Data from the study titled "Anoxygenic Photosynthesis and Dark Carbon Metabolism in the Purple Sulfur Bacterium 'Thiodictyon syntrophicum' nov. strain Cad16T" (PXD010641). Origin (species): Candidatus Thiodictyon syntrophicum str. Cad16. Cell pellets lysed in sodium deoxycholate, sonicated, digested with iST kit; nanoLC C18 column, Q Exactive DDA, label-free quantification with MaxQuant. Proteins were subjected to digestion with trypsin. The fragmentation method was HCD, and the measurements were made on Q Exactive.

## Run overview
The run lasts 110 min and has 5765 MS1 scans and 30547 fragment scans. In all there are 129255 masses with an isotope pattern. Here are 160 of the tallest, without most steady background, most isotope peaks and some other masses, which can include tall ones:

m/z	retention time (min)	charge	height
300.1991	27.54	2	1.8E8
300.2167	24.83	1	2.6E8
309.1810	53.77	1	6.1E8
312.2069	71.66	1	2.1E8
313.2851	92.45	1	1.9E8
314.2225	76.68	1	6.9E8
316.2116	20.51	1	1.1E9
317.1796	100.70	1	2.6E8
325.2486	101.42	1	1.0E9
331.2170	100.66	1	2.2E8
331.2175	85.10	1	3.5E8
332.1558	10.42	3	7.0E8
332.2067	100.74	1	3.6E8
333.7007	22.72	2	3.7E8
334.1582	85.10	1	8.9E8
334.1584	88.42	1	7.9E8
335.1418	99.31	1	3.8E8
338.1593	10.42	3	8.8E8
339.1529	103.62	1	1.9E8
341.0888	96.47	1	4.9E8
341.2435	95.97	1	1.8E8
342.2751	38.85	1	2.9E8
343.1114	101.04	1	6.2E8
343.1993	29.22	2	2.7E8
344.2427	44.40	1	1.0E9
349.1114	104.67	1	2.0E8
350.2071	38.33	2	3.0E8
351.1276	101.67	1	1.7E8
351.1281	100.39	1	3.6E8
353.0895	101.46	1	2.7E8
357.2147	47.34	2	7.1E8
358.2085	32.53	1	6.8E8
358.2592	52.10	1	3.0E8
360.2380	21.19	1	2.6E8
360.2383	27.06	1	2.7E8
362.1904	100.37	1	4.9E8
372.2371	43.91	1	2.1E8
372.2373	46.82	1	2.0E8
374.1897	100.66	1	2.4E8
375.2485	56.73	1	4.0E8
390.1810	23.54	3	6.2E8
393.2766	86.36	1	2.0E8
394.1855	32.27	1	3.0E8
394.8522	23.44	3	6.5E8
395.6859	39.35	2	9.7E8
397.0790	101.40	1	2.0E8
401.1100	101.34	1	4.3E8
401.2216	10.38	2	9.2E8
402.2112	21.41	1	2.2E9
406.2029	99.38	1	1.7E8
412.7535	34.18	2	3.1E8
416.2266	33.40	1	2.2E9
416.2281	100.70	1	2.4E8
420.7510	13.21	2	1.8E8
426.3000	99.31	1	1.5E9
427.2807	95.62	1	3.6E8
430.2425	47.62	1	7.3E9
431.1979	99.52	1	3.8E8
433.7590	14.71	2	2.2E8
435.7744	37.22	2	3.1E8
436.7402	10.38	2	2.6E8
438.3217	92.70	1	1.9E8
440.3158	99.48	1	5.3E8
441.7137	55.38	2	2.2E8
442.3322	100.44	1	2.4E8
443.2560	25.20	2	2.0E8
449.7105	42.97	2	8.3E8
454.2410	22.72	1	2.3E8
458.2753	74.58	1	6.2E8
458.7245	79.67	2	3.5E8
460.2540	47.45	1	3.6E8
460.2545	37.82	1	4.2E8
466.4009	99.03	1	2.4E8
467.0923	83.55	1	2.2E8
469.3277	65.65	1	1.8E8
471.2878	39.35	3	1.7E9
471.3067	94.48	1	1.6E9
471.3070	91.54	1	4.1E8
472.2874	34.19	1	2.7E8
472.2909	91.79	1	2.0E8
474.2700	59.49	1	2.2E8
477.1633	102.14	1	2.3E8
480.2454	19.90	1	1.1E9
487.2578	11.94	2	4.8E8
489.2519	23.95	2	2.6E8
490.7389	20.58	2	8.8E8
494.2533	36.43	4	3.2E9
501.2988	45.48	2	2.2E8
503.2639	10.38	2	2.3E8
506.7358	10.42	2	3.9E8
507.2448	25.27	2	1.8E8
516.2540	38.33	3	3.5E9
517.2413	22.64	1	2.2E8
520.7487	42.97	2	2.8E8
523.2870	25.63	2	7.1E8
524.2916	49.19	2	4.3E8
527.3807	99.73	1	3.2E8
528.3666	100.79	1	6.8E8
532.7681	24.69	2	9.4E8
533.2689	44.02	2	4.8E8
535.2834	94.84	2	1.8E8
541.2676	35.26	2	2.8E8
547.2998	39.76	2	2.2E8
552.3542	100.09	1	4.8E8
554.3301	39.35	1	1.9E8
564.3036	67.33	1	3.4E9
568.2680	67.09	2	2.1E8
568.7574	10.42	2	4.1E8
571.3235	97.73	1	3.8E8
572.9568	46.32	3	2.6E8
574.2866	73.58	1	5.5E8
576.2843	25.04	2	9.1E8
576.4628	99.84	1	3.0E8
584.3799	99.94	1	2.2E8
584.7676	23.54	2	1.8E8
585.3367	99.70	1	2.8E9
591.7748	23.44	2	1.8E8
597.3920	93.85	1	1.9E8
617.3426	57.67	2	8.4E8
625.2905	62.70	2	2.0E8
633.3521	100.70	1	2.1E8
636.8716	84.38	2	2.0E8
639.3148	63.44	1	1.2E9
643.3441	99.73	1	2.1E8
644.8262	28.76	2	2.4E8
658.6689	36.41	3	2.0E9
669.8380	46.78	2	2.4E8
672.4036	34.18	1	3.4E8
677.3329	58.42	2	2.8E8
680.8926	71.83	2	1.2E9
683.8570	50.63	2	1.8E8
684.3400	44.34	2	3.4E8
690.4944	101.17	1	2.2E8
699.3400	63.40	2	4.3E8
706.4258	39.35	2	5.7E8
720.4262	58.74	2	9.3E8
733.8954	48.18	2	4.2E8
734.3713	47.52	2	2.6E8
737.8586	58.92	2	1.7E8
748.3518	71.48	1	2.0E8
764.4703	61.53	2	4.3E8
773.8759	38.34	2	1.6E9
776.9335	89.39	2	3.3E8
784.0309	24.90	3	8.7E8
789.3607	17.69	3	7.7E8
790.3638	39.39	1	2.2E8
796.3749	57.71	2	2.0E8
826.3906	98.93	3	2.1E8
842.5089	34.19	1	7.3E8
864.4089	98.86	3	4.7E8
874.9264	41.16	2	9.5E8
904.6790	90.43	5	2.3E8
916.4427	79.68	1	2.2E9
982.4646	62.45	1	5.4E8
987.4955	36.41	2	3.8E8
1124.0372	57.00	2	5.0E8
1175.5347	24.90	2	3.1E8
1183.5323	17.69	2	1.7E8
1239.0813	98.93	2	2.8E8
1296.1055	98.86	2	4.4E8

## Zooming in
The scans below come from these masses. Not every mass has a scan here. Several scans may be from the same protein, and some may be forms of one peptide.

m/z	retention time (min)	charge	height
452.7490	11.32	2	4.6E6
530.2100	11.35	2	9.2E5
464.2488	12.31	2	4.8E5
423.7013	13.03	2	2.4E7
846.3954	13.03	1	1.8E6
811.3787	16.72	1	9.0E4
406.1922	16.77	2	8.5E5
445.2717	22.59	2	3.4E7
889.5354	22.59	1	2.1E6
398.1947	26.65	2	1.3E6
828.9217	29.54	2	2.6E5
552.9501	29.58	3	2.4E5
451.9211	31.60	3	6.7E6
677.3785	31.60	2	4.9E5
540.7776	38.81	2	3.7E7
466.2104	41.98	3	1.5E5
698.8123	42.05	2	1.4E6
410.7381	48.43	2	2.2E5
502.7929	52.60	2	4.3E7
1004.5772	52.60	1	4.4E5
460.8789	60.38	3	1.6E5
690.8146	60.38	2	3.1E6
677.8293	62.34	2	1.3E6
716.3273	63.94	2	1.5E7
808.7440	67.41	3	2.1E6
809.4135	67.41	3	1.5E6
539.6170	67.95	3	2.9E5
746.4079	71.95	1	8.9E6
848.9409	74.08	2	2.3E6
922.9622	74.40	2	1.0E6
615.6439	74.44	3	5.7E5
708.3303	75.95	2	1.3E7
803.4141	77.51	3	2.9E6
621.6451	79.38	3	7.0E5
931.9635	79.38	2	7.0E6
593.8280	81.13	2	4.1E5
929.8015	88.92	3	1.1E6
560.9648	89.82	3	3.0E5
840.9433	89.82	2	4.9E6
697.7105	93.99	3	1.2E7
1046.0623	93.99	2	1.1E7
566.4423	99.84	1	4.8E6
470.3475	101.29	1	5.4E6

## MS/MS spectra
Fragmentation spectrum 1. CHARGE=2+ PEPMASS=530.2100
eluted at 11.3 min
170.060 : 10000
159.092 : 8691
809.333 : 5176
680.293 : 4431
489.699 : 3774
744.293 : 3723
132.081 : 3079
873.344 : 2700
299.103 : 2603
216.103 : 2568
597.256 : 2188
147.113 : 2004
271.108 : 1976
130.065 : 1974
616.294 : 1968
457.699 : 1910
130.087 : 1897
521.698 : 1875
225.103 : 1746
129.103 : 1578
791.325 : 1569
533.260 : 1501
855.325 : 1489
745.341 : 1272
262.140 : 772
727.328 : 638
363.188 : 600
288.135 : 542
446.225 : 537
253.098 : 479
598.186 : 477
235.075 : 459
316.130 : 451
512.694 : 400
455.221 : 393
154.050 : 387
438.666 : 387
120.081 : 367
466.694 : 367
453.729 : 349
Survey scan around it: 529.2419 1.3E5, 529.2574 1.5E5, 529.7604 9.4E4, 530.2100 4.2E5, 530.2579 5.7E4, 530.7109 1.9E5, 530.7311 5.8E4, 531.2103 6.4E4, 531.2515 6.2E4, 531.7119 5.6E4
Explained peaks: y1 +K 147.11, y2 +D 262.14, y3 +T 363.19, y5 +SM[Oxidation] 597.26, y6 +M[Oxidation] 744.29, b2 +WE 316.13, y1-H2O 129.10, y1-NH3 130.09, y4-CH4SO 446.23, y5-CH4SO 533.26, y6-CH4SO 680.29, y7-CH4SO 809.33, y7-H2O 855.33, a2 288.14, p-NH3++ 521.70, W immonium 159.09
Proposed sequence: WEM[Oxidation]SM[Oxidation]TDK
Probability correct: 99%

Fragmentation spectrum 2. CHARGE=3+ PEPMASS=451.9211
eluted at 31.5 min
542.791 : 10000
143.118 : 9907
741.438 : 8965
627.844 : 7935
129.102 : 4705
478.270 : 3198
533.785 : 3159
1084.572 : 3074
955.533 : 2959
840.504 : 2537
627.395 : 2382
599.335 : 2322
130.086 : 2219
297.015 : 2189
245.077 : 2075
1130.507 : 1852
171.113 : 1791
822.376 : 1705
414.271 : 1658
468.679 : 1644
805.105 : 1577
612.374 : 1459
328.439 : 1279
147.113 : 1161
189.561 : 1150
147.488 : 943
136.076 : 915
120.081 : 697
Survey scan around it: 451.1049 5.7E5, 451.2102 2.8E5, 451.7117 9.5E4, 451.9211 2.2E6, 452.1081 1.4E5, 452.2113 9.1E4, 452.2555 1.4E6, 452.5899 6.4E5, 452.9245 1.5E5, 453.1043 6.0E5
Explained peaks: y1 +K 147.11, y4 +PAV 414.27, y6 +GR 627.40, y7 +N 741.44, y8 +V 840.50, y9 +D 955.53, y9++ 478.27, y10 +E 1084.57, y10++ 542.79, y11++ +I 599.34, y12++ +G 627.84, y1-NH3 130.09, y10-H2O++ 533.79, a2 129.10, GI-CO internal 143.12, GI internal 171.11, ED internal 245.08
Proposed sequence: VGIEDVNGRPAVK
Probability correct: 99%

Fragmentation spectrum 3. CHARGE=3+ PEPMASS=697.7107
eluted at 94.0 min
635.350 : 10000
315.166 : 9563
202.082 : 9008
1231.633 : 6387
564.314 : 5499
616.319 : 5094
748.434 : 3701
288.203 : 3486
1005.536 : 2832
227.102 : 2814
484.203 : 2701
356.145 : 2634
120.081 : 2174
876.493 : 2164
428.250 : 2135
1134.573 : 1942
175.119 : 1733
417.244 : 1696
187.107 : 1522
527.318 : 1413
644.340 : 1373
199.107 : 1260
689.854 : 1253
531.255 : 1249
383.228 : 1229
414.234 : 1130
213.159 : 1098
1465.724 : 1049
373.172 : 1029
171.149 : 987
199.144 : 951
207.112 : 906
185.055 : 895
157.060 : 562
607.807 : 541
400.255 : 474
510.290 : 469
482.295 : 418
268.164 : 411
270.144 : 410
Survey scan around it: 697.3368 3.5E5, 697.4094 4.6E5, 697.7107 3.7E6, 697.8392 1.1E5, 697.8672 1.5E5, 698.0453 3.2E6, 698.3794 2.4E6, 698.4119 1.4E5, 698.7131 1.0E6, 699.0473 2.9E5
Explained peaks: y1 +R 175.12, y2 +L 288.20, y3 +E 417.24, y4 +F 564.31, y5 +A 635.35, y6 +L 748.43, y7 +Q 876.49, y8 +E 1005.54, y9 +E 1134.57, y10 +P 1231.63, y10++ 616.32, y11++ +F 689.85, y12 +S 1465.72, b2 +SN 202.08, b3 +L 315.17, b4 +I 428.25, b5 +V 527.32, y10-NH3++ 607.81, b2-NH3 185.06, b5-NH3 510.29, a4 400.26, VV-CO internal 171.15, VS internal 187.11, PE-CO internal 199.11, VV internal 199.14, IV internal 213.16, PE internal 227.10, PEE internal 356.15, PEEQ internal 484.20, F immonium 120.08
Proposed sequence: SNLIVVSFPEEQLAFELR
Probability correct: 99%

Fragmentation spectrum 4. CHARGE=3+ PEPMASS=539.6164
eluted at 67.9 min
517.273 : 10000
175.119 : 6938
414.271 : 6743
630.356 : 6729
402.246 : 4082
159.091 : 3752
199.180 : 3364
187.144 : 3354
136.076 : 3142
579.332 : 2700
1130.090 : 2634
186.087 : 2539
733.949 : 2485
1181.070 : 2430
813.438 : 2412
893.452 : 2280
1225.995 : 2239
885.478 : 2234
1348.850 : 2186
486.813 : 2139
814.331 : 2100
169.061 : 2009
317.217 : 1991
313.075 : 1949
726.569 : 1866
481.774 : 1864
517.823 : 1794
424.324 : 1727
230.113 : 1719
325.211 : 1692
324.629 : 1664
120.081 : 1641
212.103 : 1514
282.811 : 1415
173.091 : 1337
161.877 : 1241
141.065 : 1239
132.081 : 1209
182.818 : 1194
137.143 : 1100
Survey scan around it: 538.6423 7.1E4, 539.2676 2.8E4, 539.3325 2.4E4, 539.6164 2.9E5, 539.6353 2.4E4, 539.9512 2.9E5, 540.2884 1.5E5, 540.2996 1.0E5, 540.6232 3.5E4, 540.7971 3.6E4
Explained peaks: y1 +R 175.12, y3 +VQ 402.25, y4 +D 517.27, y5 +L 630.36, b2 +GQ 186.09, b2-NH3 169.06, W immonium 159.09
Proposed sequence: GQTLTATQWLDVQR
Probability correct: 85%

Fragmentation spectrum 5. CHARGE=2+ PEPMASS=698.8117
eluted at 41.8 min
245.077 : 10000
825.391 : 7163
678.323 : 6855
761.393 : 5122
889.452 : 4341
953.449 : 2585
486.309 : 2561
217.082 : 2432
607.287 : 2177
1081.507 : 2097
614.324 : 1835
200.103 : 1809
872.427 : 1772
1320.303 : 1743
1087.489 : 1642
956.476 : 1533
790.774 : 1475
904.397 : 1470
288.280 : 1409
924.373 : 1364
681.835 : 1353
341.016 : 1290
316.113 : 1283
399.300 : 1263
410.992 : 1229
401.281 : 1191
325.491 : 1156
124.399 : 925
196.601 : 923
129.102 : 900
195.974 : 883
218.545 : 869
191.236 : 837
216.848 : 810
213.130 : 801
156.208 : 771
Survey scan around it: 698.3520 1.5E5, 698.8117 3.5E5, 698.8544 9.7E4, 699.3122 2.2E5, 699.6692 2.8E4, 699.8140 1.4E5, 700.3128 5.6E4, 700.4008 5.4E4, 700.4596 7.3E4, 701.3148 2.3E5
Explained peaks: y5 607.29, y6 +A 678.32, y7 +F 825.39, y8 +Q 953.45, y10 +GA 1081.51, b2 +DE 245.08, b3 +A 316.11, y6-CH4SO 614.32, y7-CH4SO 761.39, y8-CH4SO 889.45, a2 217.08, AQ internal 200.10
Proposed sequence: DEAGAQFAADM[Oxidation]VR
Probability correct: 99%

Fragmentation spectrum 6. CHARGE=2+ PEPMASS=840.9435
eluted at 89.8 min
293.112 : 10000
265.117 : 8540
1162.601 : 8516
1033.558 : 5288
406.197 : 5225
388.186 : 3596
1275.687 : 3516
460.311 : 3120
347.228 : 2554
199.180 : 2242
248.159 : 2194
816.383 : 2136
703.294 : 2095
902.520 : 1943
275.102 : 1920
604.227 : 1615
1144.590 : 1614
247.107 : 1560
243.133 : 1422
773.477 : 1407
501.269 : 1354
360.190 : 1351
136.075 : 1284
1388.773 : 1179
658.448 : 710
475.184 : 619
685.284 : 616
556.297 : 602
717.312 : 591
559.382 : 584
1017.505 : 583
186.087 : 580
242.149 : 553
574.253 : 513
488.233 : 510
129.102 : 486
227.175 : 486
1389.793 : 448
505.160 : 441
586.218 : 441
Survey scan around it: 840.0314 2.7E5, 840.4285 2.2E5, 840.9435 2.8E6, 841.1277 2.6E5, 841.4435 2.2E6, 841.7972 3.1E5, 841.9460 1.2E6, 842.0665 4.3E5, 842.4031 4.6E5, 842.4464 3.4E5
Explained peaks: y2 +TK 248.16, y3 +V 347.23, y4 +I 460.31, y5 +V 559.38, y6 +V 658.45, y7 +D 773.48, y8 +E 902.52, y9 +M 1033.56, y10 +E 1162.60, y11 +I 1275.69, y12 +L 1388.77, b2 +EY 293.11, b3 +L 406.20, y1-H2O 129.10, y10-H2O 1144.59, b2-H2O 275.10, b3-H2O 388.19, b4-H2O 501.27, a2 265.12, LI-CO internal 199.18, LI internal 227.18, IE internal 243.13, MEDV internal 475.18, EMED internal 505.16, Y immonium 136.08
Proposed sequence: EYLIEMEDVVIVTK
Probability correct: 99%

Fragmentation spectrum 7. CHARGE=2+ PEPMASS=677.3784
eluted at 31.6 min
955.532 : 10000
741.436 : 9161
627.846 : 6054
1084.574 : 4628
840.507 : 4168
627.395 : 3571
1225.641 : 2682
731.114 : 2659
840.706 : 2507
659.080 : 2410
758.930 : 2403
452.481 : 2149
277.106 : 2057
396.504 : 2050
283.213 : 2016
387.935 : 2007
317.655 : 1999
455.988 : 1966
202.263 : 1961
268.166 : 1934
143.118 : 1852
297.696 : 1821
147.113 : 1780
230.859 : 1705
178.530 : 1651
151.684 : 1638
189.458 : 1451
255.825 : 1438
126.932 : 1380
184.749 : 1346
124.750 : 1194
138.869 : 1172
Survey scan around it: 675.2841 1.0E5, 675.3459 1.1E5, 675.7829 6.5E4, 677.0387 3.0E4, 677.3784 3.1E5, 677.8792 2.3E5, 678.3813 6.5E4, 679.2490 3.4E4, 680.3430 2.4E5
The same neutral mass as scan 2, in a different charge state and at about the same time. Recurring here: that scan's y1, y6, y7, y8, y9, y10 and y12++.
Explained peaks: y1 +K 147.11, y6 627.40, y7 +N 741.44, y8 +V 840.51, y9 +D 955.53, y10 +E 1084.57, y12++ +GI 627.85, PAV internal 268.17
Proposed sequence: VGIEDVNGRPAVK
Probability correct: 99%

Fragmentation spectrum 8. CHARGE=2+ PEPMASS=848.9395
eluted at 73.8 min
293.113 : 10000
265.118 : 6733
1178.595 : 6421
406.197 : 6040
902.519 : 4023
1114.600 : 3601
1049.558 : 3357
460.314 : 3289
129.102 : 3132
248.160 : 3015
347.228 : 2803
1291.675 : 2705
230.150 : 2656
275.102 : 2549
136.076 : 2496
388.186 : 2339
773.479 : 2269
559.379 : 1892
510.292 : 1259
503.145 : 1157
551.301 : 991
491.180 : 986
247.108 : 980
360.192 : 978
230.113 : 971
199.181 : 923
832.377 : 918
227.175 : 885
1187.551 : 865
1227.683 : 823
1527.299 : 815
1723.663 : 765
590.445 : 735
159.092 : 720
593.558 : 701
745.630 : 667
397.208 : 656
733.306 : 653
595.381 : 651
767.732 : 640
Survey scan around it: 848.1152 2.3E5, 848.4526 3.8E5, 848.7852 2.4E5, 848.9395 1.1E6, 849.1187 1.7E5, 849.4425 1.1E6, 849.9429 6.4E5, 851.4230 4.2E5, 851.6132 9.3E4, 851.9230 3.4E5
Relative to scan 6, this peptide measures about 15.99 Da heavier. Recurring here: that scan's b2, b3, y2, y3, y4, y5, y7 and y8. Moved by the same mass: that scan's y9 to 1049.56, y10 to 1178.60, y11 to 1291.68.
Explained peaks: y2 +TK 248.16, y3 +V 347.23, y4 +I 460.31, y5 +V 559.38, y7 +DV 773.48, y8 +E 902.52, y9 +M[Oxidation] 1049.56, y10 +E 1178.60, y11 +I 1291.68, b2 +EY 293.11, b3 +L 406.20, y1-H2O 129.10, y2-H2O 230.15, y10-CH4SO 1114.60, y11-CH4SO 1227.68, b2-H2O 275.10, b3-H2O 388.19, a2 265.12, LI-CO internal 199.18, LI internal 227.18, M[Oxidation]EDV internal 491.18, Y immonium 136.08
Proposed sequence: EYLIEM[Oxidation]EDVVIVTK
Probability correct: 99%

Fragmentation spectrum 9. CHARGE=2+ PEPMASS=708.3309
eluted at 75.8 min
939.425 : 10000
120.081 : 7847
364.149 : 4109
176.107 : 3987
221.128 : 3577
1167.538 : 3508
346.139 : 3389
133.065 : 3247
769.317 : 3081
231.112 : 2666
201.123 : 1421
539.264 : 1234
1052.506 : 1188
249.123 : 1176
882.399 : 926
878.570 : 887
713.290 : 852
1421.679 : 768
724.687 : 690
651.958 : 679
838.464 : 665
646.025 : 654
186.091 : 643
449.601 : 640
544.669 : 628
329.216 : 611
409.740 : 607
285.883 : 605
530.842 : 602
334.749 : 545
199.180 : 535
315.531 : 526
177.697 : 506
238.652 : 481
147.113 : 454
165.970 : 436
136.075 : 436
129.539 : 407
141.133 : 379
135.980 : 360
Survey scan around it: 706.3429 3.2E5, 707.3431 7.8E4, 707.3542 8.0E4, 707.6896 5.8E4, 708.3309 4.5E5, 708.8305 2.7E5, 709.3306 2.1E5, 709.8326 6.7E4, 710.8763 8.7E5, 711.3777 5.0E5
Explained peaks: y1 +K 147.11, y4 +NFM 539.26, y6 +DD 769.32, y7 +I 882.40, y8 +G 939.43, y9 +L 1052.51, y10 +D 1167.54, b2 +FT 249.12, b3 +D 364.15, b2-H2O 231.11, b3-H2O 346.14, a2 221.13, F immonium 120.08
Proposed sequence: FTDLGIDDNFMK
Probability correct: 99%

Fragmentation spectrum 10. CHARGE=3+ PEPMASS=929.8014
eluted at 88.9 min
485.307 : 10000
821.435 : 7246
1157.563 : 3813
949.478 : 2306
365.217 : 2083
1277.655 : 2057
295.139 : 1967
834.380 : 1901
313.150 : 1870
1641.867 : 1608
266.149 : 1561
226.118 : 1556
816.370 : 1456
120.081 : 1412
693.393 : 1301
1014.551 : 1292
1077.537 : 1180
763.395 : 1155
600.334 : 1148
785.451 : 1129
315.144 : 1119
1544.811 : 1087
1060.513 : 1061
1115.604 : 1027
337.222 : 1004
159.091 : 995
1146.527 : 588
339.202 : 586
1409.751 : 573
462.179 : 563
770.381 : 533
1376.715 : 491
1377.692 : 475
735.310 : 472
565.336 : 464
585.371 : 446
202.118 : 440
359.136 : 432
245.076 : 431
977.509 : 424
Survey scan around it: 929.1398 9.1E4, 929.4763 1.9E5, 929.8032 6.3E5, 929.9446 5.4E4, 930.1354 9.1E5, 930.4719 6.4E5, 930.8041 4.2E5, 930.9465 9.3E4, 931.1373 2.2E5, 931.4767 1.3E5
Explained peaks: y4 485.31, y5 +D 600.33, y6 +Y 763.40, y7 +W 949.48, y8 +Q 1077.54, y10 +SL 1277.66, y11 +V 1376.72, y13 +PA 1544.81, y14 +P 1641.87, y14++ 821.44, y17++ +PSQ 977.51, b2 +WQ 315.14, b3 +M[Oxidation] 462.18, b6 +TTA 735.31, b7 +V 834.38, b10 +PSQ 1146.53, y8-NH3 1060.51, b7-CH4SO 770.38, b7-H2O 816.37, QP internal 226.12, PPA internal 266.15, PSQ-H2O internal 295.14, PSQ internal 313.15, PQL internal 339.20, PPAV internal 365.22, PPAVSL internal 565.34, W immonium 159.09
Proposed sequence: WQM[Oxidation]TTAVPSQPPAVSLQWYDPQLK
Probability correct: 99%

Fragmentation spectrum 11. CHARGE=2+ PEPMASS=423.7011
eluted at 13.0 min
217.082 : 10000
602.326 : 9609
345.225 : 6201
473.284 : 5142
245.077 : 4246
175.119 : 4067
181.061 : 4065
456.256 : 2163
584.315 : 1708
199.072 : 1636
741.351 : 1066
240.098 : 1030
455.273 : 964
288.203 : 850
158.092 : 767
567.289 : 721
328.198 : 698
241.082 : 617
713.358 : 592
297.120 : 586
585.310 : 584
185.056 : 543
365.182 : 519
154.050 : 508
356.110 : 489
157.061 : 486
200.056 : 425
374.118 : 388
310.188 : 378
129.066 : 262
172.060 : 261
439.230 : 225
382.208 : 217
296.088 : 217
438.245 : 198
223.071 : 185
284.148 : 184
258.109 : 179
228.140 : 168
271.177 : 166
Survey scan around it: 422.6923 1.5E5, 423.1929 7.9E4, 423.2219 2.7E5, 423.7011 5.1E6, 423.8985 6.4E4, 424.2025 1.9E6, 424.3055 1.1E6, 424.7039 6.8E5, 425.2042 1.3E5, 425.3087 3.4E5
Explained peaks: y1 +R 175.12, y2 +L 288.20, y3 +G 345.23, y4 +Q 473.28, y5 +E 602.33, b2 +DE 245.08, b3 +E 374.12, y1-NH3 158.09, y2-NH3 271.18, y3-NH3 328.20, y4-H2O 455.27, y4-NH3 456.26, y5-H2O 584.32, y6-H2O 713.36, b3-H2O 356.11, a2 217.08, EQ-H2O internal 240.10, EQ internal 258.11
Proposed sequence: DEEQGLR
Probability correct: 99%

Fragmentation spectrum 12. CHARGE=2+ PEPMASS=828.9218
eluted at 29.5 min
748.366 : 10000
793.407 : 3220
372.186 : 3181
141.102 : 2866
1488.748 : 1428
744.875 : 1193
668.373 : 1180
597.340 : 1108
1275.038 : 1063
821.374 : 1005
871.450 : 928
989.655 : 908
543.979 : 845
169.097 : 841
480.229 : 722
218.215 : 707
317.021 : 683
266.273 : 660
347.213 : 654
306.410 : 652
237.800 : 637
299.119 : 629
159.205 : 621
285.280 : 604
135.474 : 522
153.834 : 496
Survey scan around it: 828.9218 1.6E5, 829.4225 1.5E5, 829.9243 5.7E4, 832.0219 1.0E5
Explained peaks: y4 372.19, y6 +PK 597.34, y7 +A 668.37, y16 1488.75, y16++ 744.88, y17++ +P 793.41, b2 +AP 169.10, a2 141.10
Proposed sequence: APPQGGPTPADAPKPGAQ
Probability correct: 90%

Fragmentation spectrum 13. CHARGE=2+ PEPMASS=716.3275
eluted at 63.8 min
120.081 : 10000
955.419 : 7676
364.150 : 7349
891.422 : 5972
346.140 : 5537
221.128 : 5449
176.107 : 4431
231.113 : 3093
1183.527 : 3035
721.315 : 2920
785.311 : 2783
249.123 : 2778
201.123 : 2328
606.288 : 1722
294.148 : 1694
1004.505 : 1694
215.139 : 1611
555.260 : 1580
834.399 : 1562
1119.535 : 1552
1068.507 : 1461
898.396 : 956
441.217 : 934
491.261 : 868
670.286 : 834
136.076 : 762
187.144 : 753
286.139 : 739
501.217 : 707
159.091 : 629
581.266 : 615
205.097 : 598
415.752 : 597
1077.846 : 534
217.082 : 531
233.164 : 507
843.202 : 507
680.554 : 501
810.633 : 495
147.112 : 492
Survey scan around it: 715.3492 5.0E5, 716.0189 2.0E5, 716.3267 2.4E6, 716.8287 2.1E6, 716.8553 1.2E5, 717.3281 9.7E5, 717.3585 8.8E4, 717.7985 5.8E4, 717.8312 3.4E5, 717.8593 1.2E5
Against scan 9, the neutral mass is about 15.99 Da heavier. Recurring here: scan 9's b2, b3 and y1. Moved by the same mass: that scan's y4 to 555.26, y6 to 785.31, y7 to 898.40, y8 to 955.42, y9 to 1068.51.
Explained peaks: y1 +K 147.11, y2 +M[Oxidation] 294.15, y3 +F 441.22, y4 +N 555.26, y5 +D 670.29, y6 +D 785.31, y7 +I 898.40, y8 +G 955.42, y9 +L 1068.51, y10 +D 1183.53, b2 +FT 249.12, b3 +D 364.15, y4-CH4SO 491.26, y5-CH4SO 606.29, y6-CH4SO 721.32, y7-CH4SO 834.40, y8-CH4SO 891.42, y9-CH4SO 1004.51, y10-CH4SO 1119.54, b2-H2O 231.11, b3-H2O 346.14, a2 221.13, TD internal 217.08, DLG internal 286.14, F immonium 120.08
Proposed sequence: FTDLGIDDNFM[Oxidation]K
Probability correct: 99%

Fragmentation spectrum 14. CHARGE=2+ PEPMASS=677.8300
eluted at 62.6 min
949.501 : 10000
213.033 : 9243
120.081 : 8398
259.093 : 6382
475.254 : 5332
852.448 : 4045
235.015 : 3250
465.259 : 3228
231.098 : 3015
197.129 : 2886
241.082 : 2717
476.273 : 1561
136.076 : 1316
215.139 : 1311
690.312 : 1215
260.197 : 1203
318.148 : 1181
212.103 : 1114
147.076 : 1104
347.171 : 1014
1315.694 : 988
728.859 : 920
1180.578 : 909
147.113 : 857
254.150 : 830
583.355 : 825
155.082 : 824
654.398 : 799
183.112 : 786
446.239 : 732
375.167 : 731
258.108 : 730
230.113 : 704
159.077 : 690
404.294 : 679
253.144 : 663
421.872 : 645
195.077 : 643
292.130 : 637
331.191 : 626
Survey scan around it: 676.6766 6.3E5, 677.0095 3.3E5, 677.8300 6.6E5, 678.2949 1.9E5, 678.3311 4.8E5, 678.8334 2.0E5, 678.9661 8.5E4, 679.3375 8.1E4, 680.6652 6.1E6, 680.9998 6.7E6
Explained peaks: y1 +K 147.11, y2 +L 260.20, y4 +SE 476.27, y8 852.45, y9 +P 949.50, y9++ 475.25, b2 +EE 259.09, b2-H2O 241.08, a2 231.10, PG internal 155.08, PGG internal 212.10, PGGY internal 375.17, F immonium 120.08, Y immonium 136.08
Proposed sequence: EEFPGGYVSELK
Probability correct: 99%

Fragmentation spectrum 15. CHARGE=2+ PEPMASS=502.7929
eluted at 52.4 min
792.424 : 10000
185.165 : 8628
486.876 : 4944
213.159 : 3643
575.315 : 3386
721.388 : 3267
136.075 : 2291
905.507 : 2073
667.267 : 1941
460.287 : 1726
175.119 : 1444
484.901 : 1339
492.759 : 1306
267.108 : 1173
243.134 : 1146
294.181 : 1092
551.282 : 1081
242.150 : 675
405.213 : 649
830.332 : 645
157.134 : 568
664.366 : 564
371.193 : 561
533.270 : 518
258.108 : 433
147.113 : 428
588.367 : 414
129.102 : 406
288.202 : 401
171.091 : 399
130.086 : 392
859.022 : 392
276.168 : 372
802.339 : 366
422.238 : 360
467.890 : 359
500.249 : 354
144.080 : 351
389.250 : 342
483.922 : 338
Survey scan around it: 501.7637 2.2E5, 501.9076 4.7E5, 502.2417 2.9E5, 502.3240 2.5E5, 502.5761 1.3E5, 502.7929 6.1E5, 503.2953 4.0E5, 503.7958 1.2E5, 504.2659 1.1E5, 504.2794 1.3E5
Explained peaks: y1 +K 147.11, y2 +F 294.18, y3 +Q 422.24, y4 +E 551.28, y5 +L 664.37, y6 +G 721.39, y7 +A 792.42, y8 +L 905.51, b2 +VL 213.16, y1-H2O 129.10, y1-NH3 130.09, y2-H2O 276.17, y3-NH3 405.21, y4-H2O 533.27, a2 185.17, LAG internal 242.15, LE internal 243.13, EQ internal 258.11, LEQ internal 371.19
Proposed sequence: VLAGLEQFK
Probability correct: 99%

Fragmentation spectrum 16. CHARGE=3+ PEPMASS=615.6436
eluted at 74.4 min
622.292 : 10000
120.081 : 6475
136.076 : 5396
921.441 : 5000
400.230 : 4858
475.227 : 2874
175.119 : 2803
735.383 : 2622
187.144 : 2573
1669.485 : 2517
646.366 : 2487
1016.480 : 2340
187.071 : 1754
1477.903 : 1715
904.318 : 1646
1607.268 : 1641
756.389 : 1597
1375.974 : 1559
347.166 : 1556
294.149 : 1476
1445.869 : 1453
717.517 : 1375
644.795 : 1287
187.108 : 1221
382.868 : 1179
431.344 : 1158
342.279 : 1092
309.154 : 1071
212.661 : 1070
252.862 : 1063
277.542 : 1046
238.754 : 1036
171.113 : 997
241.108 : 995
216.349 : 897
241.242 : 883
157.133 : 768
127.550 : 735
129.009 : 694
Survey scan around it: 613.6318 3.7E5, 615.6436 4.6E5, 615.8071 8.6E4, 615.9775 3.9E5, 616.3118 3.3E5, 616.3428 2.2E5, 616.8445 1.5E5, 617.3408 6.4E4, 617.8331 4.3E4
Explained peaks: y1 +R 175.12, y3 +GD 347.17, y4 +Q 475.23, y5 +F 622.29, y6 +L 735.38, y8 +GE 921.44, b4-H2O 309.15, F immonium 120.08
Proposed sequence: AGPTPSATQLGELFQGDR
Probability correct: 90%

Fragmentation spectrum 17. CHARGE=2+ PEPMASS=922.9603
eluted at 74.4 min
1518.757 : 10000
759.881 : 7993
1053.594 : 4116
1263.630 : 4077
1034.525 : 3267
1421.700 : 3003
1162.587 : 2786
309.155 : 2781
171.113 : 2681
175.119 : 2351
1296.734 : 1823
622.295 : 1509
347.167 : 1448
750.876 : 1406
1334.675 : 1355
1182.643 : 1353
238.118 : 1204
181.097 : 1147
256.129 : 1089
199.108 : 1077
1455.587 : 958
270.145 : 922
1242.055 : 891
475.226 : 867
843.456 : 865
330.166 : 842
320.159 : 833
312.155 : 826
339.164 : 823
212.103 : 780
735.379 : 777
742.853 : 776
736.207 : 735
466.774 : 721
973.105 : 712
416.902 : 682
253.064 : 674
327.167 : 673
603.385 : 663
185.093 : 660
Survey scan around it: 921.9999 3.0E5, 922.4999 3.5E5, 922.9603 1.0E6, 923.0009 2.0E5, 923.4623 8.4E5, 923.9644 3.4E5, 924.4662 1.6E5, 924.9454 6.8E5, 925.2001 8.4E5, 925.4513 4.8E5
Same neutral mass as scan 16, in a different charge state and at about the same time. Recurring here: scan 16's y1, y3, y4, y5 and y6.
Explained peaks: y1 +R 175.12, y3 +GD 347.17, y4 +Q 475.23, y5 +F 622.30, y6 +L 735.38, y9 +LGE 1034.53, y10 +Q 1162.59, y11 +T 1263.63, y12 +A 1334.68, y13 +S 1421.70, y14 +P 1518.76, y14++ 759.88, b4 327.17, y14-H2O++ 750.88, b4-H2O 309.16, LG internal 171.11, PT-H2O internal 181.10, PS internal 185.09, PT internal 199.11, GPT-H2O internal 238.12, GPT internal 256.13
Proposed sequence: AGPTPSATQLGELFQGDR
Probability correct: 99%

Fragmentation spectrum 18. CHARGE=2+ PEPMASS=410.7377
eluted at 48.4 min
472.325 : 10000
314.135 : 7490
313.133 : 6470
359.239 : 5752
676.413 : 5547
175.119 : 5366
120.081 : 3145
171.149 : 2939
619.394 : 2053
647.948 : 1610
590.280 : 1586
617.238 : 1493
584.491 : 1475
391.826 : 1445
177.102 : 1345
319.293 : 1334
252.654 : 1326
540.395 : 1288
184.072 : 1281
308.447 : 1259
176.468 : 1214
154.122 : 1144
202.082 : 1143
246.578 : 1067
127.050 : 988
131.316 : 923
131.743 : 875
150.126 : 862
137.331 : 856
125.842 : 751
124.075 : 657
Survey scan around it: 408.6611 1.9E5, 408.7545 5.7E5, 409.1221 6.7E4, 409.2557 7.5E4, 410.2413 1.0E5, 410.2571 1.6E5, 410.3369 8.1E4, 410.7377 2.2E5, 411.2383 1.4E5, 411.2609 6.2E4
Explained peaks: y1 +R 175.12, y3 +AL 359.24, y4 +L 472.33, y5 +F 619.39, y6 +G 676.41, b3 +GSG 202.08, b2-H2O 127.05, b3-H2O 184.07, F immonium 120.08
Proposed sequence: GSGFLALR
Probability correct: 99%

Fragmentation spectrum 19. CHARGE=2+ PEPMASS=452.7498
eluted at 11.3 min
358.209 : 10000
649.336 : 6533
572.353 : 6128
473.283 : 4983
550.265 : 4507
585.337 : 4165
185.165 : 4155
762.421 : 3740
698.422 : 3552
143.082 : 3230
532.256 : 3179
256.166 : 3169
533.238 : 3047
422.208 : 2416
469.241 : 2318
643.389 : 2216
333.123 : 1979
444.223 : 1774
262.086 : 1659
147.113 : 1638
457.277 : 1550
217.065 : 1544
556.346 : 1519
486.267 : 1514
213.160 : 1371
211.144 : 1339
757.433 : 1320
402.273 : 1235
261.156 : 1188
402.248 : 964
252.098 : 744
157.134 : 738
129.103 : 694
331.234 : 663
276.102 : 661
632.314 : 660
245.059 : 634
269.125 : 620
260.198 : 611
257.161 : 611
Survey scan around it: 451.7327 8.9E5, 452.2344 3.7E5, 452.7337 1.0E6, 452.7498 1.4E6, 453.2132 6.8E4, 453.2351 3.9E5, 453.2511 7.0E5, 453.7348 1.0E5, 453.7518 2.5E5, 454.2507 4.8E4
Explained peaks: y1 +K 147.11, y3 +M[Oxidation]Q 422.21, y4 +Q 550.27, y5 +V 649.34, y6 +L 762.42, b2 +AA 143.08, b3 +L 256.17, y1-H2O 129.10, y2-H2O 257.16, y4-CH4SO 486.27, y4-H2O 532.26, y4-NH3 533.24, y5-CH4SO 585.34, y5-NH3 632.31, y6-CH4SO 698.42
Proposed sequence: AALVQM[Oxidation]QK
Probability correct: 95%
Probably co-isolated: NSM[Oxidation]VVPGGK (2+), giving y3 261.16, y4 358.21, y5 457.28, y6 556.35

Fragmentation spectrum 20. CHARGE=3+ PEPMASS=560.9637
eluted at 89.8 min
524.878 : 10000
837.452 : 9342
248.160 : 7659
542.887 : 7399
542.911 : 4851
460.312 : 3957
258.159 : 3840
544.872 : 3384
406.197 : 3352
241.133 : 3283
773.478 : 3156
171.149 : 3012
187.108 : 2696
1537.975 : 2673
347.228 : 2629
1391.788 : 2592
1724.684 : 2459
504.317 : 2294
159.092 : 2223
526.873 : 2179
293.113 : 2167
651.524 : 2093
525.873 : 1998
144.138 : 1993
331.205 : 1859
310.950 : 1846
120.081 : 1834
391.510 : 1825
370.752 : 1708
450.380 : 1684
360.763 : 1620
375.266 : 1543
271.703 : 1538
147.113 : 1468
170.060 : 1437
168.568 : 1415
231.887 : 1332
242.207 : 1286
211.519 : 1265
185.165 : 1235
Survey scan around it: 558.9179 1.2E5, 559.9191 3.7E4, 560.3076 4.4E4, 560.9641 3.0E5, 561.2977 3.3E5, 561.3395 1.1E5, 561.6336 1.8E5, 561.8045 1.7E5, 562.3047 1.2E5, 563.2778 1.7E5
Same neutral mass as scan 6, in a different charge state and at about the same time. Shared peaks include that scan's b2, b3, y2, y3, y4 and y7.
Explained peaks: y1 +K 147.11, y2 +T 248.16, y3 +V 347.23, y4 +I 460.31, y7 +DVV 773.48, b2 +EY 293.11, b3 +L 406.20
Proposed sequence: EYLIEMEDVVIVTK
Probability correct: 99%

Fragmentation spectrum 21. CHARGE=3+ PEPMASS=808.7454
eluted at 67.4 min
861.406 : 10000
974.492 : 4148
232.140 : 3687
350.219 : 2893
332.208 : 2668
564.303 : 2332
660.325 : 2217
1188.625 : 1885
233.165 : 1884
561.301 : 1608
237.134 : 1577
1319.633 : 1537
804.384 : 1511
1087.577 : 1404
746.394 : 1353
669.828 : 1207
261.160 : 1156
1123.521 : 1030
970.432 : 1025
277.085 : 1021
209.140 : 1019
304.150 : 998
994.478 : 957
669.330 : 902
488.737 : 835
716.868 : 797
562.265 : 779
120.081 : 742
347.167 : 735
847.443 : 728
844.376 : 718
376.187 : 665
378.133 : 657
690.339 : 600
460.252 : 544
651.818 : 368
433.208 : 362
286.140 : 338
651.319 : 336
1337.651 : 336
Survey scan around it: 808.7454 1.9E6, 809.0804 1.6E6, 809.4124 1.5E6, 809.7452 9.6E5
Explained peaks: y2 +GR 232.14, y3 +D 347.17, y4 +L 460.25, y5 +T 561.30, y6 +E 690.34, y7 +N 804.38, y8 +G 861.41, y9 +L 974.49, y10 +L 1087.58, y11 +T 1188.63, b2 +HV 237.13, b3 +L 350.22, b7 746.39, b8 +T 847.44, b9 +M[Oxidation] 994.48, b10 +E 1123.52, b10++ 562.27, b12 +LT 1337.65, b12++ 669.33, y8-NH3 844.38, b3-H2O 332.21, b9-H2O++ 488.74, b12-H2O 1319.63, b12-H2O++ 660.33, b13-H2O++ 716.87, a2 209.14, M[Oxidation]E internal 277.09, LDG internal 286.14, TM[Oxidation]E internal 378.13, b12++ isotope 669.83
Proposed sequence: HVLPNGQTM[Oxidation]ELTLLGNETLDGR
Probability correct: 99%

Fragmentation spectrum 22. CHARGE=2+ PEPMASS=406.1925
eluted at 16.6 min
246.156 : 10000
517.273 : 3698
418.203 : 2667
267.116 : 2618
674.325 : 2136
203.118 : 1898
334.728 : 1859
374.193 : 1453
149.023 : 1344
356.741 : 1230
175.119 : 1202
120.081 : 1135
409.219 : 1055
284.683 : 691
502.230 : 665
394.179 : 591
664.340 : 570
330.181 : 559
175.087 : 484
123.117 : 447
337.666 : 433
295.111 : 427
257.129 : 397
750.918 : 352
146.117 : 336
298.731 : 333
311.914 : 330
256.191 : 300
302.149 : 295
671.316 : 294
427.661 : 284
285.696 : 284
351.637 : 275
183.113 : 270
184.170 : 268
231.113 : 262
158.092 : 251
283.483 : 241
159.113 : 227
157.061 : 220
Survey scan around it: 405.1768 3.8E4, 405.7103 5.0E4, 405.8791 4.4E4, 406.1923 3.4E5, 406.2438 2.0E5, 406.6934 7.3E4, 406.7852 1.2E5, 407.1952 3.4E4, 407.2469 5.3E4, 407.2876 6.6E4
Explained peaks: y1 +R 175.12, y2 +A 246.16, y4 +GD 418.20, y5 +V 517.27, y6 +F 664.34, b2 +M[Oxidation]F 295.11, b3 +V 394.18, y1-NH3 158.09, b2-CH4SO 231.11, b3-CH4SO 330.18, b5-CH4SO 502.23, a2 267.12, p-CH4SO++ 374.19, F immonium 120.08
Proposed sequence: M[Oxidation]FVGDAR
Probability correct: 99%

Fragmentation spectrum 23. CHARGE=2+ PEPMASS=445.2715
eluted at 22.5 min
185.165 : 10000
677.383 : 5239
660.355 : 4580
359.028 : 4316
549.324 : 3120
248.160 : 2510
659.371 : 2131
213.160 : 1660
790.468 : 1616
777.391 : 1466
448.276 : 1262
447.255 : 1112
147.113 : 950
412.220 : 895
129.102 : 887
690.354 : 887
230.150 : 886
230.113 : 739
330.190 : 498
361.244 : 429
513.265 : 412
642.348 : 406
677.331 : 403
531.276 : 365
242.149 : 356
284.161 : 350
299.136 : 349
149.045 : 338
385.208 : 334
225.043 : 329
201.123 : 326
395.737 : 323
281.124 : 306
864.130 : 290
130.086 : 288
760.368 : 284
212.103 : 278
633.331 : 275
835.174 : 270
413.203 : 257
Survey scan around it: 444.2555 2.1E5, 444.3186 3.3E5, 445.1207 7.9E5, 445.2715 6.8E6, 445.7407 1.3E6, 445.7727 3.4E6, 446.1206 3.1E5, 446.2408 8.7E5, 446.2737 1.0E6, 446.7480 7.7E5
Explained peaks: y1 +K 147.11, y2 +T 248.16, y3 +L 361.24, y4 +S 448.28, y5 +T 549.32, y6 +Q 677.38, y7 +I 790.47, y7++ 395.74, b2 +VI 213.16, y1-H2O 129.10, y1-NH3 130.09, y2-H2O 230.15, y6-H2O 659.37, y6-NH3 660.36, y6-H2O++ 330.19, a2 185.17, SL internal 201.12, QT-H2O internal 212.10, QT internal 230.11, IQ internal 242.15
Proposed sequence: VIQTSLTK
Probability correct: 99%

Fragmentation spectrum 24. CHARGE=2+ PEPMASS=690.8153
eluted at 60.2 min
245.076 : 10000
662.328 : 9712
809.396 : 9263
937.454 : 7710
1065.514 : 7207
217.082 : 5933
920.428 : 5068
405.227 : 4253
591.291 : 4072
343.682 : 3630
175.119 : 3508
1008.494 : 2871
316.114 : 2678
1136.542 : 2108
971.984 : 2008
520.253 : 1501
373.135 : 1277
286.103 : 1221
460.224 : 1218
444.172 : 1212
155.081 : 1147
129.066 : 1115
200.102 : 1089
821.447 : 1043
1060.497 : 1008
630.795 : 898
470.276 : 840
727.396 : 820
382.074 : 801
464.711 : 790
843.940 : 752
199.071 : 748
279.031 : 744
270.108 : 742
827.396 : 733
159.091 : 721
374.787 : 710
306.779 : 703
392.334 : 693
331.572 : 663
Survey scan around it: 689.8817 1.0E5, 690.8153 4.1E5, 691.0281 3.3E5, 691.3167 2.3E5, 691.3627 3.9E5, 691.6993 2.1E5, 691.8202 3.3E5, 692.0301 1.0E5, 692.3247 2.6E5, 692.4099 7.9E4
Compared with scan 5, this peptide measures about 15.99 Da lighter. Recurring here: scan 5's b2 and b3. Moved by the same mass: that scan's y5 to 591.29, y6 to 662.33, y7 to 809.40, y8 to 937.45, y10 to 1065.51.
Explained peaks: y1 +R 175.12, y3 +MV 405.23, y4 +D 520.25, y5 +A 591.29, y6 +A 662.33, y7 +F 809.40, y8 +Q 937.45, y9 +A 1008.49, y10 +G 1065.51, y11 +A 1136.54, b2 +DE 245.08, b3 +A 316.11, b4 +G 373.14, b5 +A 444.17, y8-NH3 920.43, y8-H2O++ 460.22, a2 217.08, AG internal 129.07, AQ internal 200.10
Proposed sequence: DEAGAQFAADMVR
Probability correct: 99%

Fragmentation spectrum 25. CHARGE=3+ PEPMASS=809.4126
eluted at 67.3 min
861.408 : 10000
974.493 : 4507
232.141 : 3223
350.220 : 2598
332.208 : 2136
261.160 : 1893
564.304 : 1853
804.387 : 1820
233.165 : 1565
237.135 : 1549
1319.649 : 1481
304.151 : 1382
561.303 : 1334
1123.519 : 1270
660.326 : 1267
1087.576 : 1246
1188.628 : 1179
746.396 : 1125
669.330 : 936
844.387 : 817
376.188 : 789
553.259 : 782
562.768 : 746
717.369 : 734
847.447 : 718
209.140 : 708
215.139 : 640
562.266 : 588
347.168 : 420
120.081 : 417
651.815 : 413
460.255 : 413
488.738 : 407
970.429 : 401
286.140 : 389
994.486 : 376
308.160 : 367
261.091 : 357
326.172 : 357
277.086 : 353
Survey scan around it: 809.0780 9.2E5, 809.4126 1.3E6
Explained peaks: y2 +GR 232.14, y3 +D 347.17, y4 +L 460.26, y5 +T 561.30, y7 +NE 804.39, y8 +G 861.41, y9 +L 974.49, y10 +L 1087.58, y11 +T 1188.63, b2 +HV 237.14, b3 +L 350.22, b7 746.40, b8 +T 847.45, b9 +M[Oxidation] 994.49, b10 +E 1123.52, b10++ 562.27, b12++ +LT 669.33, y8-NH3 844.39, b3-H2O 332.21, b9-H2O++ 488.74, b10-H2O++ 553.26, b12-H2O 1319.65, b12-H2O++ 660.33, a2 209.14, LT internal 215.14, M[Oxidation]E internal 277.09, LDG internal 286.14, b10++ isotope 562.77
Proposed sequence: HVLPNGQTM[Oxidation]ELTLLGNETLDGR at M+2
Probability correct: 99%

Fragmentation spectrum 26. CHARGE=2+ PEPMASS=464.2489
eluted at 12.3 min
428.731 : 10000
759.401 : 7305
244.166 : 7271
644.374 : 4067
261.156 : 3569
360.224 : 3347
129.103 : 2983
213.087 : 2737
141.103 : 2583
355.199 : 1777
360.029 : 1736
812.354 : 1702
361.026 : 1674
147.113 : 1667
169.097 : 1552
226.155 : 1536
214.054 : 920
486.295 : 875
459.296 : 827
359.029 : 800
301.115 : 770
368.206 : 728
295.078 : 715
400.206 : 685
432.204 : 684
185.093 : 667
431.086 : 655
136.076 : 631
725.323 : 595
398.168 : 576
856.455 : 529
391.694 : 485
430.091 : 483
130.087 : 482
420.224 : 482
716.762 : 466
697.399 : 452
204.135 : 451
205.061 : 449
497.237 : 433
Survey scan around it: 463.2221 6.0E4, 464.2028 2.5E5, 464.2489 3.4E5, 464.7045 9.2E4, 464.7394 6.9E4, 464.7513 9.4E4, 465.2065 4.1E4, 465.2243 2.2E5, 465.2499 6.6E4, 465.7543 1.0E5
Explained peaks: y1 +K 147.11, y2 +G 204.14, y3 +G 261.16, y4 +V 360.22, y5 +V 459.30, y7 +GQ 644.37, y8 +D 759.40, y9 +P 856.46, y9++ 428.73, b2 +AP 169.10, y1-H2O 129.10, y1-NH3 130.09, a2 141.10, PD-CO internal 185.09, PD internal 213.09, DGQ internal 301.12, PDGQ internal 398.17, PDGQV internal 497.24
Proposed sequence: APDGQVVGGK
Probability correct: 99%

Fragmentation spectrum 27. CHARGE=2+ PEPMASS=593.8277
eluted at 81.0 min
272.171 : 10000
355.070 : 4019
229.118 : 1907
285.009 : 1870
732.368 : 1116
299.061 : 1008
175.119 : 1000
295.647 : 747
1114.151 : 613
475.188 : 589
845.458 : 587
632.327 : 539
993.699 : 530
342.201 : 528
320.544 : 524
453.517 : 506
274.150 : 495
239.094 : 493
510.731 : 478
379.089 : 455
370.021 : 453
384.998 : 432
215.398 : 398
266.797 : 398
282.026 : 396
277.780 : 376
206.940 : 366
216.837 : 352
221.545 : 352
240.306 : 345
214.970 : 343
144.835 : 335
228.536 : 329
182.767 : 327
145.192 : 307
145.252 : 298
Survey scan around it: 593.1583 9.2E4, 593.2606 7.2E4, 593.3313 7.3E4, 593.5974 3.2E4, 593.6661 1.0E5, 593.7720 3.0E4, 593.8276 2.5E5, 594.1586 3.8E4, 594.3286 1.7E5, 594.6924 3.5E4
Explained peaks: y1 +R 175.12, y2 +P 272.17, y6 732.37, y7 +L 845.46, b2 +LD 229.12, b3 +I 342.20
Proposed sequence: LDILTFPDPR
Probability correct: 99%

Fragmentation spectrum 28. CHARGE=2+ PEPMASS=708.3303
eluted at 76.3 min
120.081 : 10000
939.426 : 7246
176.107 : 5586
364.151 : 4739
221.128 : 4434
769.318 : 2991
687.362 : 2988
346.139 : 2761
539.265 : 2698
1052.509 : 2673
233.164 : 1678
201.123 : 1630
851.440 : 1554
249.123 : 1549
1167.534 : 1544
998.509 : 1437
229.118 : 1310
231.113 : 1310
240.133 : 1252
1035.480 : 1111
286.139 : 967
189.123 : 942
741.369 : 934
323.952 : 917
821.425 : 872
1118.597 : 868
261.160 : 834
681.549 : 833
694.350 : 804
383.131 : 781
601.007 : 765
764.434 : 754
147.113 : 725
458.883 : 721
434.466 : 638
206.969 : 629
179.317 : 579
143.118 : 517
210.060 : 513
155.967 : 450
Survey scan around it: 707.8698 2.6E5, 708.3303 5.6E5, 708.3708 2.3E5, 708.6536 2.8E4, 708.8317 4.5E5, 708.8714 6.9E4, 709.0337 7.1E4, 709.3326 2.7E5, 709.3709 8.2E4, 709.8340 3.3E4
Same precursor as scan 9. Recurring here: scan 9's b2, b3, y1, y4, y6, y8, y9 and y10.
Explained peaks: y1 +K 147.11, y4 +NFM 539.27, y6 +DD 769.32, y8 +GI 939.43, y9 +L 1052.51, y10 +D 1167.53, b2 +FT 249.12, b3 +D 364.15, y9-NH3 1035.48, b2-H2O 231.11, b3-H2O 346.14, a2 221.13, DL-CO internal 201.12, DL internal 229.12, DLG internal 286.14, F immonium 120.08
Proposed sequence: FTDLGIDDNFMK
Probability correct: 99%

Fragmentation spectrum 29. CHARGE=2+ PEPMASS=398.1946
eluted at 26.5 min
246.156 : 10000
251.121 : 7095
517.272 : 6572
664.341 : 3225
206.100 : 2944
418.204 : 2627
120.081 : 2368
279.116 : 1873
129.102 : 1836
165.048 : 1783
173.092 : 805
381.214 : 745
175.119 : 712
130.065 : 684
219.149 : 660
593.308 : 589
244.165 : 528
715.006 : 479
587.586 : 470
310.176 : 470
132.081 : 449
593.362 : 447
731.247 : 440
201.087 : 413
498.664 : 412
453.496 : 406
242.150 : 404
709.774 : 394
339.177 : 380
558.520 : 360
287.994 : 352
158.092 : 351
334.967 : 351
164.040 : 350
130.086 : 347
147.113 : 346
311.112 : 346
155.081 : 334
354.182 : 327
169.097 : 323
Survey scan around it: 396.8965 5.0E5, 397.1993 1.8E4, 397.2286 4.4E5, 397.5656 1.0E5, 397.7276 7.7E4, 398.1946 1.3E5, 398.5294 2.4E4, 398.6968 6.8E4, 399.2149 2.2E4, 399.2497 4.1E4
Relative to scan 22, the neutral mass is about 16.00 Da lighter. Recurring here: that scan's y1, y2, y4, y5 and y6. Shifted by that mass: scan 22's b2 to 279.12.
Explained peaks: y1 +R 175.12, y2 +A 246.16, y4 +GD 418.20, y5 +V 517.27, y6 +F 664.34, b2 +MF 279.12, y1-NH3 158.09, a2 251.12, F immonium 120.08
Proposed sequence: MFVGDAR
Probability correct: 98%

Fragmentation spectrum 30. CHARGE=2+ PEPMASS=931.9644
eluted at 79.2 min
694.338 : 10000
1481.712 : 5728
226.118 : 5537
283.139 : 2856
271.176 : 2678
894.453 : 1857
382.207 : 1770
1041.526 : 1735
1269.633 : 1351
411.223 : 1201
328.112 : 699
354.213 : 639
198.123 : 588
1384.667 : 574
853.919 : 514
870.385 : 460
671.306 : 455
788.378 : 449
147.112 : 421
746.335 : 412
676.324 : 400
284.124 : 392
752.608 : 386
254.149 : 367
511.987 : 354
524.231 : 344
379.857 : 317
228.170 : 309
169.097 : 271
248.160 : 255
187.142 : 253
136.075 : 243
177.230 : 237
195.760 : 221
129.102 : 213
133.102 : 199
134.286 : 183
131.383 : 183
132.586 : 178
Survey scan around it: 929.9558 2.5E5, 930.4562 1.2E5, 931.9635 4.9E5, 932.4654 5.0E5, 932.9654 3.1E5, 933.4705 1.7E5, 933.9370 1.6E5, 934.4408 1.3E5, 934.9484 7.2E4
Explained peaks: y1 +K 147.11, y2 +T 248.16, y3 +Y 411.22, y6 +PAD 694.34, y8 +TV 894.45, y9 +F 1041.53, y11 +DL 1269.63, y12 +D 1384.67, y13 +P 1481.71, y15++ +PQ 853.92, b3 +VGP 254.15, b4 +Q 382.21, y6-H2O 676.32, a2 129.10, a4 354.21, PA internal 169.10, PQ-CO internal 198.12, PQ internal 226.12, GPQ internal 283.14, PAD internal 284.12, PDD internal 328.11, Y immonium 136.08
Proposed sequence: VGPQPDDLFTVPADYTK
Probability correct: 99%

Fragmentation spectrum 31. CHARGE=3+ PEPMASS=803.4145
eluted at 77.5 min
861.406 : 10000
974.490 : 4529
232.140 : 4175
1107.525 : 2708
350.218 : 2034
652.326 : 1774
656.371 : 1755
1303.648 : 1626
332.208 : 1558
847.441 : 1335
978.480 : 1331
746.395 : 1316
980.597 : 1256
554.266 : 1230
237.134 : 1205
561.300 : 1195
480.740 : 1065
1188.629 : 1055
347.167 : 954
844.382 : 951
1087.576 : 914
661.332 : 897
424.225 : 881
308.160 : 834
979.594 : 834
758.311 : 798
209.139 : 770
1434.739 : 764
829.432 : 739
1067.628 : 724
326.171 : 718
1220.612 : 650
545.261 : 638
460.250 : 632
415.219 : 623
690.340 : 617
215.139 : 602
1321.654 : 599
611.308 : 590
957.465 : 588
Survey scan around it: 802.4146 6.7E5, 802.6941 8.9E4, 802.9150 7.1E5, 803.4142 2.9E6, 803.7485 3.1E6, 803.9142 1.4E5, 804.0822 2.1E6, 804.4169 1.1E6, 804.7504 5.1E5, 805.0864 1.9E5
Against scan 21, this peptide measures about 15.99 Da lighter. Recurring here: scan 21's y3, y4, y5, y6, y8, y9, y10 and y11. Moved by the same mass, divided by the ion's charge: scan 21's b9 to 978.48, b10 to 1107.53, b10++ to 554.27, b12 to 1321.65, b12++ to 661.33.
Explained peaks: y2 +GR 232.14, y3 +D 347.17, y4 +L 460.25, y5 +T 561.30, y6 +E 690.34, y8 +GN 861.41, y9 +L 974.49, y10 +L 1087.58, y11 +T 1188.63, b2 +HV 237.13, b3 +L 350.22, b7 746.40, b8 +T 847.44, b8++ 424.23, b9 +M 978.48, b10 +E 1107.53, b10++ 554.27, b11 +L 1220.61, b12 +T 1321.65, b12++ 661.33, b13 +L 1434.74, y8-NH3 844.38, y9-NH3 957.47, b3-H2O 332.21, b8-H2O 829.43, b8-H2O++ 415.22, b9-H2O++ 480.74, b10-H2O++ 545.26, b12-H2O 1303.65, b12-H2O++ 652.33, a2 209.14, LT internal 215.14
Proposed sequence: HVLPNGQTMELTLLGNETLDGR
Probability correct: 99%

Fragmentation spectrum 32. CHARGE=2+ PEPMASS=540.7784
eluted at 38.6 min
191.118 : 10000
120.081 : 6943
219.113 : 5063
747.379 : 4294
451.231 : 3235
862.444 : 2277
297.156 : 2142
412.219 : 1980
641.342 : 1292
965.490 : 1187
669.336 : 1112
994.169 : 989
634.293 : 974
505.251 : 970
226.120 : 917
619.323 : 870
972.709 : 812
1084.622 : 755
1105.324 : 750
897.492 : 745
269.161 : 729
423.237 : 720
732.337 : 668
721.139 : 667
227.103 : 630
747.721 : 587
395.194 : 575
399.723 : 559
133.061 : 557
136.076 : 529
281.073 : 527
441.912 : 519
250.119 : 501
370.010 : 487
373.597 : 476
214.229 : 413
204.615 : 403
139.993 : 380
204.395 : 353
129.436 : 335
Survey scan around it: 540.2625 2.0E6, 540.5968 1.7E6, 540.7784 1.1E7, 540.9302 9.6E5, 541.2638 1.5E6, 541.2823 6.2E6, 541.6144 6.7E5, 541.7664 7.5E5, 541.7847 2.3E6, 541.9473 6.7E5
Explained peaks: y4 412.22, y8 862.44, b2 +AF 219.11, b6 669.34, b9 +PAQ 965.49, y2-H2O 226.12, y2-NH3 227.10, y3-H2O 297.16, y4-NH3 395.19, y7-NH3 732.34, a2 191.12, a6 641.34, LEAH internal 451.23, F immonium 120.08
Proposed sequence: AFLEAHPAQP
Probability correct: 75%

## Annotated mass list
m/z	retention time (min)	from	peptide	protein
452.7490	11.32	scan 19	AALVQM[Oxidation]QK	DUF1269 domain-containing protein (A0A2K8U5S1)
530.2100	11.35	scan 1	WEM[Oxidation]SM[Oxidation]TDK	DUF4412 domain-containing protein (A0A2K8UGP7)
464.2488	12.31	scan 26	APDGQVVGGK	DUF4412 domain-containing protein (A0A2K8UGP7)
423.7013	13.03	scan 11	DEEQGLR	DUF1269 domain-containing protein (A0A2K8U5S1)
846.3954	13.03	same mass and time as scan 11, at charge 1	DEEQGLR	DUF1269 domain-containing protein (A0A2K8U5S1)
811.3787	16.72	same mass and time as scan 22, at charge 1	M[Oxidation]FVGDAR	DUF4412 domain-containing protein (A0A2K8UGP7)
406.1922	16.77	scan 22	M[Oxidation]FVGDAR	DUF4412 domain-containing protein (A0A2K8UGP7)
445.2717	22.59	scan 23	VIQTSLTK	DUF1269 domain-containing protein (A0A2K8U5S1)
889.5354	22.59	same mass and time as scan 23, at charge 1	VIQTSLTK	DUF1269 domain-containing protein (A0A2K8U5S1)
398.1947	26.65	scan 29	MFVGDAR	DUF4412 domain-containing protein (A0A2K8UGP7)
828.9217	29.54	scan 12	APPQGGPTPADAPKPGAQ	DUF4412 domain-containing protein (A0A2K8UGP7)
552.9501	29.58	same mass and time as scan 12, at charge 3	APPQGGPTPADAPKPGAQ	DUF4412 domain-containing protein (A0A2K8UGP7)
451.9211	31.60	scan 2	VGIEDVNGRPAVK	DUF4412 domain-containing protein (A0A2K8UGP7)
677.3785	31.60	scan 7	VGIEDVNGRPAVK	DUF4412 domain-containing protein (A0A2K8UGP7)
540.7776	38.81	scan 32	AFLEAHPAQP (uncertain)	DUF1269 domain-containing protein (A0A2K8U5S1), if the peptide is right
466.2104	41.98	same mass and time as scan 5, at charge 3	DEAGAQFAADM[Oxidation]VR	DUF4412 domain-containing protein (A0A2K8UGP7)
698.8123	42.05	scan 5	DEAGAQFAADM[Oxidation]VR	DUF4412 domain-containing protein (A0A2K8UGP7)
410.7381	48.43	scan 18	GSGFLALR	SH3b domain-containing protein (A0A2K8U3Z4)
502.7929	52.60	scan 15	VLAGLEQFK	DUF1269 domain-containing protein (A0A2K8U5S1)
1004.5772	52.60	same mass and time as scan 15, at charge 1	VLAGLEQFK	DUF1269 domain-containing protein (A0A2K8U5S1)
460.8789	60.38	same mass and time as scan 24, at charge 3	DEAGAQFAADMVR	DUF4412 domain-containing protein (A0A2K8UGP7)
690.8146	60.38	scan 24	DEAGAQFAADMVR	DUF4412 domain-containing protein (A0A2K8UGP7)
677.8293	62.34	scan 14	EEFPGGYVSELK	DUF4412 domain-containing protein (A0A2K8UGP7)
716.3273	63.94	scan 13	FTDLGIDDNFM[Oxidation]K	DUF1269 domain-containing protein (A0A2K8U5S1)
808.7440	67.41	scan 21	HVLPNGQTM[Oxidation]ELTLLGNETLDGR	DUF4412 domain-containing protein (A0A2K8UGP7)
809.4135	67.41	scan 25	HVLPNGQTM[Oxidation]ELTLLGNETLDGR at M+2	DUF4412 domain-containing protein (A0A2K8UGP7)
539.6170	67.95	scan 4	GQTLTATQWLDVQR	DUF4412 domain-containing protein (A0A2K8UGP7)
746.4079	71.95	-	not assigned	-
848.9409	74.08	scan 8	EYLIEM[Oxidation]EDVVIVTK	DUF1269 domain-containing protein (A0A2K8U5S1)
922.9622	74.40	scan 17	AGPTPSATQLGELFQGDR	SH3b domain-containing protein (A0A2K8U3Z4)
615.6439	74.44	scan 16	AGPTPSATQLGELFQGDR	SH3b domain-containing protein (A0A2K8U3Z4)
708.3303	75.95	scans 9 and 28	FTDLGIDDNFMK	DUF1269 domain-containing protein (A0A2K8U5S1)
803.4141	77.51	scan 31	HVLPNGQTMELTLLGNETLDGR	DUF4412 domain-containing protein (A0A2K8UGP7)
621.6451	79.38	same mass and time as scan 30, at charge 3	VGPQPDDLFTVPADYTK	DUF4412 domain-containing protein (A0A2K8UGP7)
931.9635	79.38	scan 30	VGPQPDDLFTVPADYTK	DUF4412 domain-containing protein (A0A2K8UGP7)
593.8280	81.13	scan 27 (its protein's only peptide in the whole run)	LDILTFPDPR	def (rests on one peptide)
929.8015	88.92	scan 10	WQM[Oxidation]TTAVPSQPPAVSLQWYDPQLK	DUF4412 domain-containing protein (A0A2K8UGP7)
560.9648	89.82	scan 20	EYLIEMEDVVIVTK	DUF1269 domain-containing protein (A0A2K8U5S1)
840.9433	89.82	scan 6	EYLIEMEDVVIVTK	DUF1269 domain-containing protein (A0A2K8U5S1)
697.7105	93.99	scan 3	SNLIVVSFPEEQLAFELR	DUF1269 domain-containing protein (A0A2K8U5S1)
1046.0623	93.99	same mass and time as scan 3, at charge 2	SNLIVVSFPEEQLAFELR	DUF1269 domain-containing protein (A0A2K8U5S1)
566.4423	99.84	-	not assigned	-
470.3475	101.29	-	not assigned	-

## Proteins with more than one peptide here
- Scans 1, 2, 4, 5, 7, 10, 12, 14, 21, 22, 24, 25, 26, 29, 30 and 31: 11 peptides of DUF4412 domain-containing protein (THSYN_13860, A0A2K8UGP7, Candidatus Thiodictyon). These scans cover residues 20-32, 34-50, 118-152, 158-179, 184-207, 212-223, 227-243 and 245-262 of its 262 residues.
- Scans 3, 6, 8, 9, 11, 13, 15, 19, 20, 23 and 28: 7 peptides of DUF1269 domain-containing protein (THSYN_08145, A0A2K8U5S1, Candidatus Thiodictyon). These scans cover residues 2-41, 94-105, 130-138 and 143-157 of its 167 residues. Scan 32 may belong here too.
- Scans 16, 17 and 18: 2 peptides of SH3b domain-containing protein (THSYN_04590, A0A2K8U3Z4, Candidatus Thiodictyon). These scans cover residues 41-66 of its 99 residues.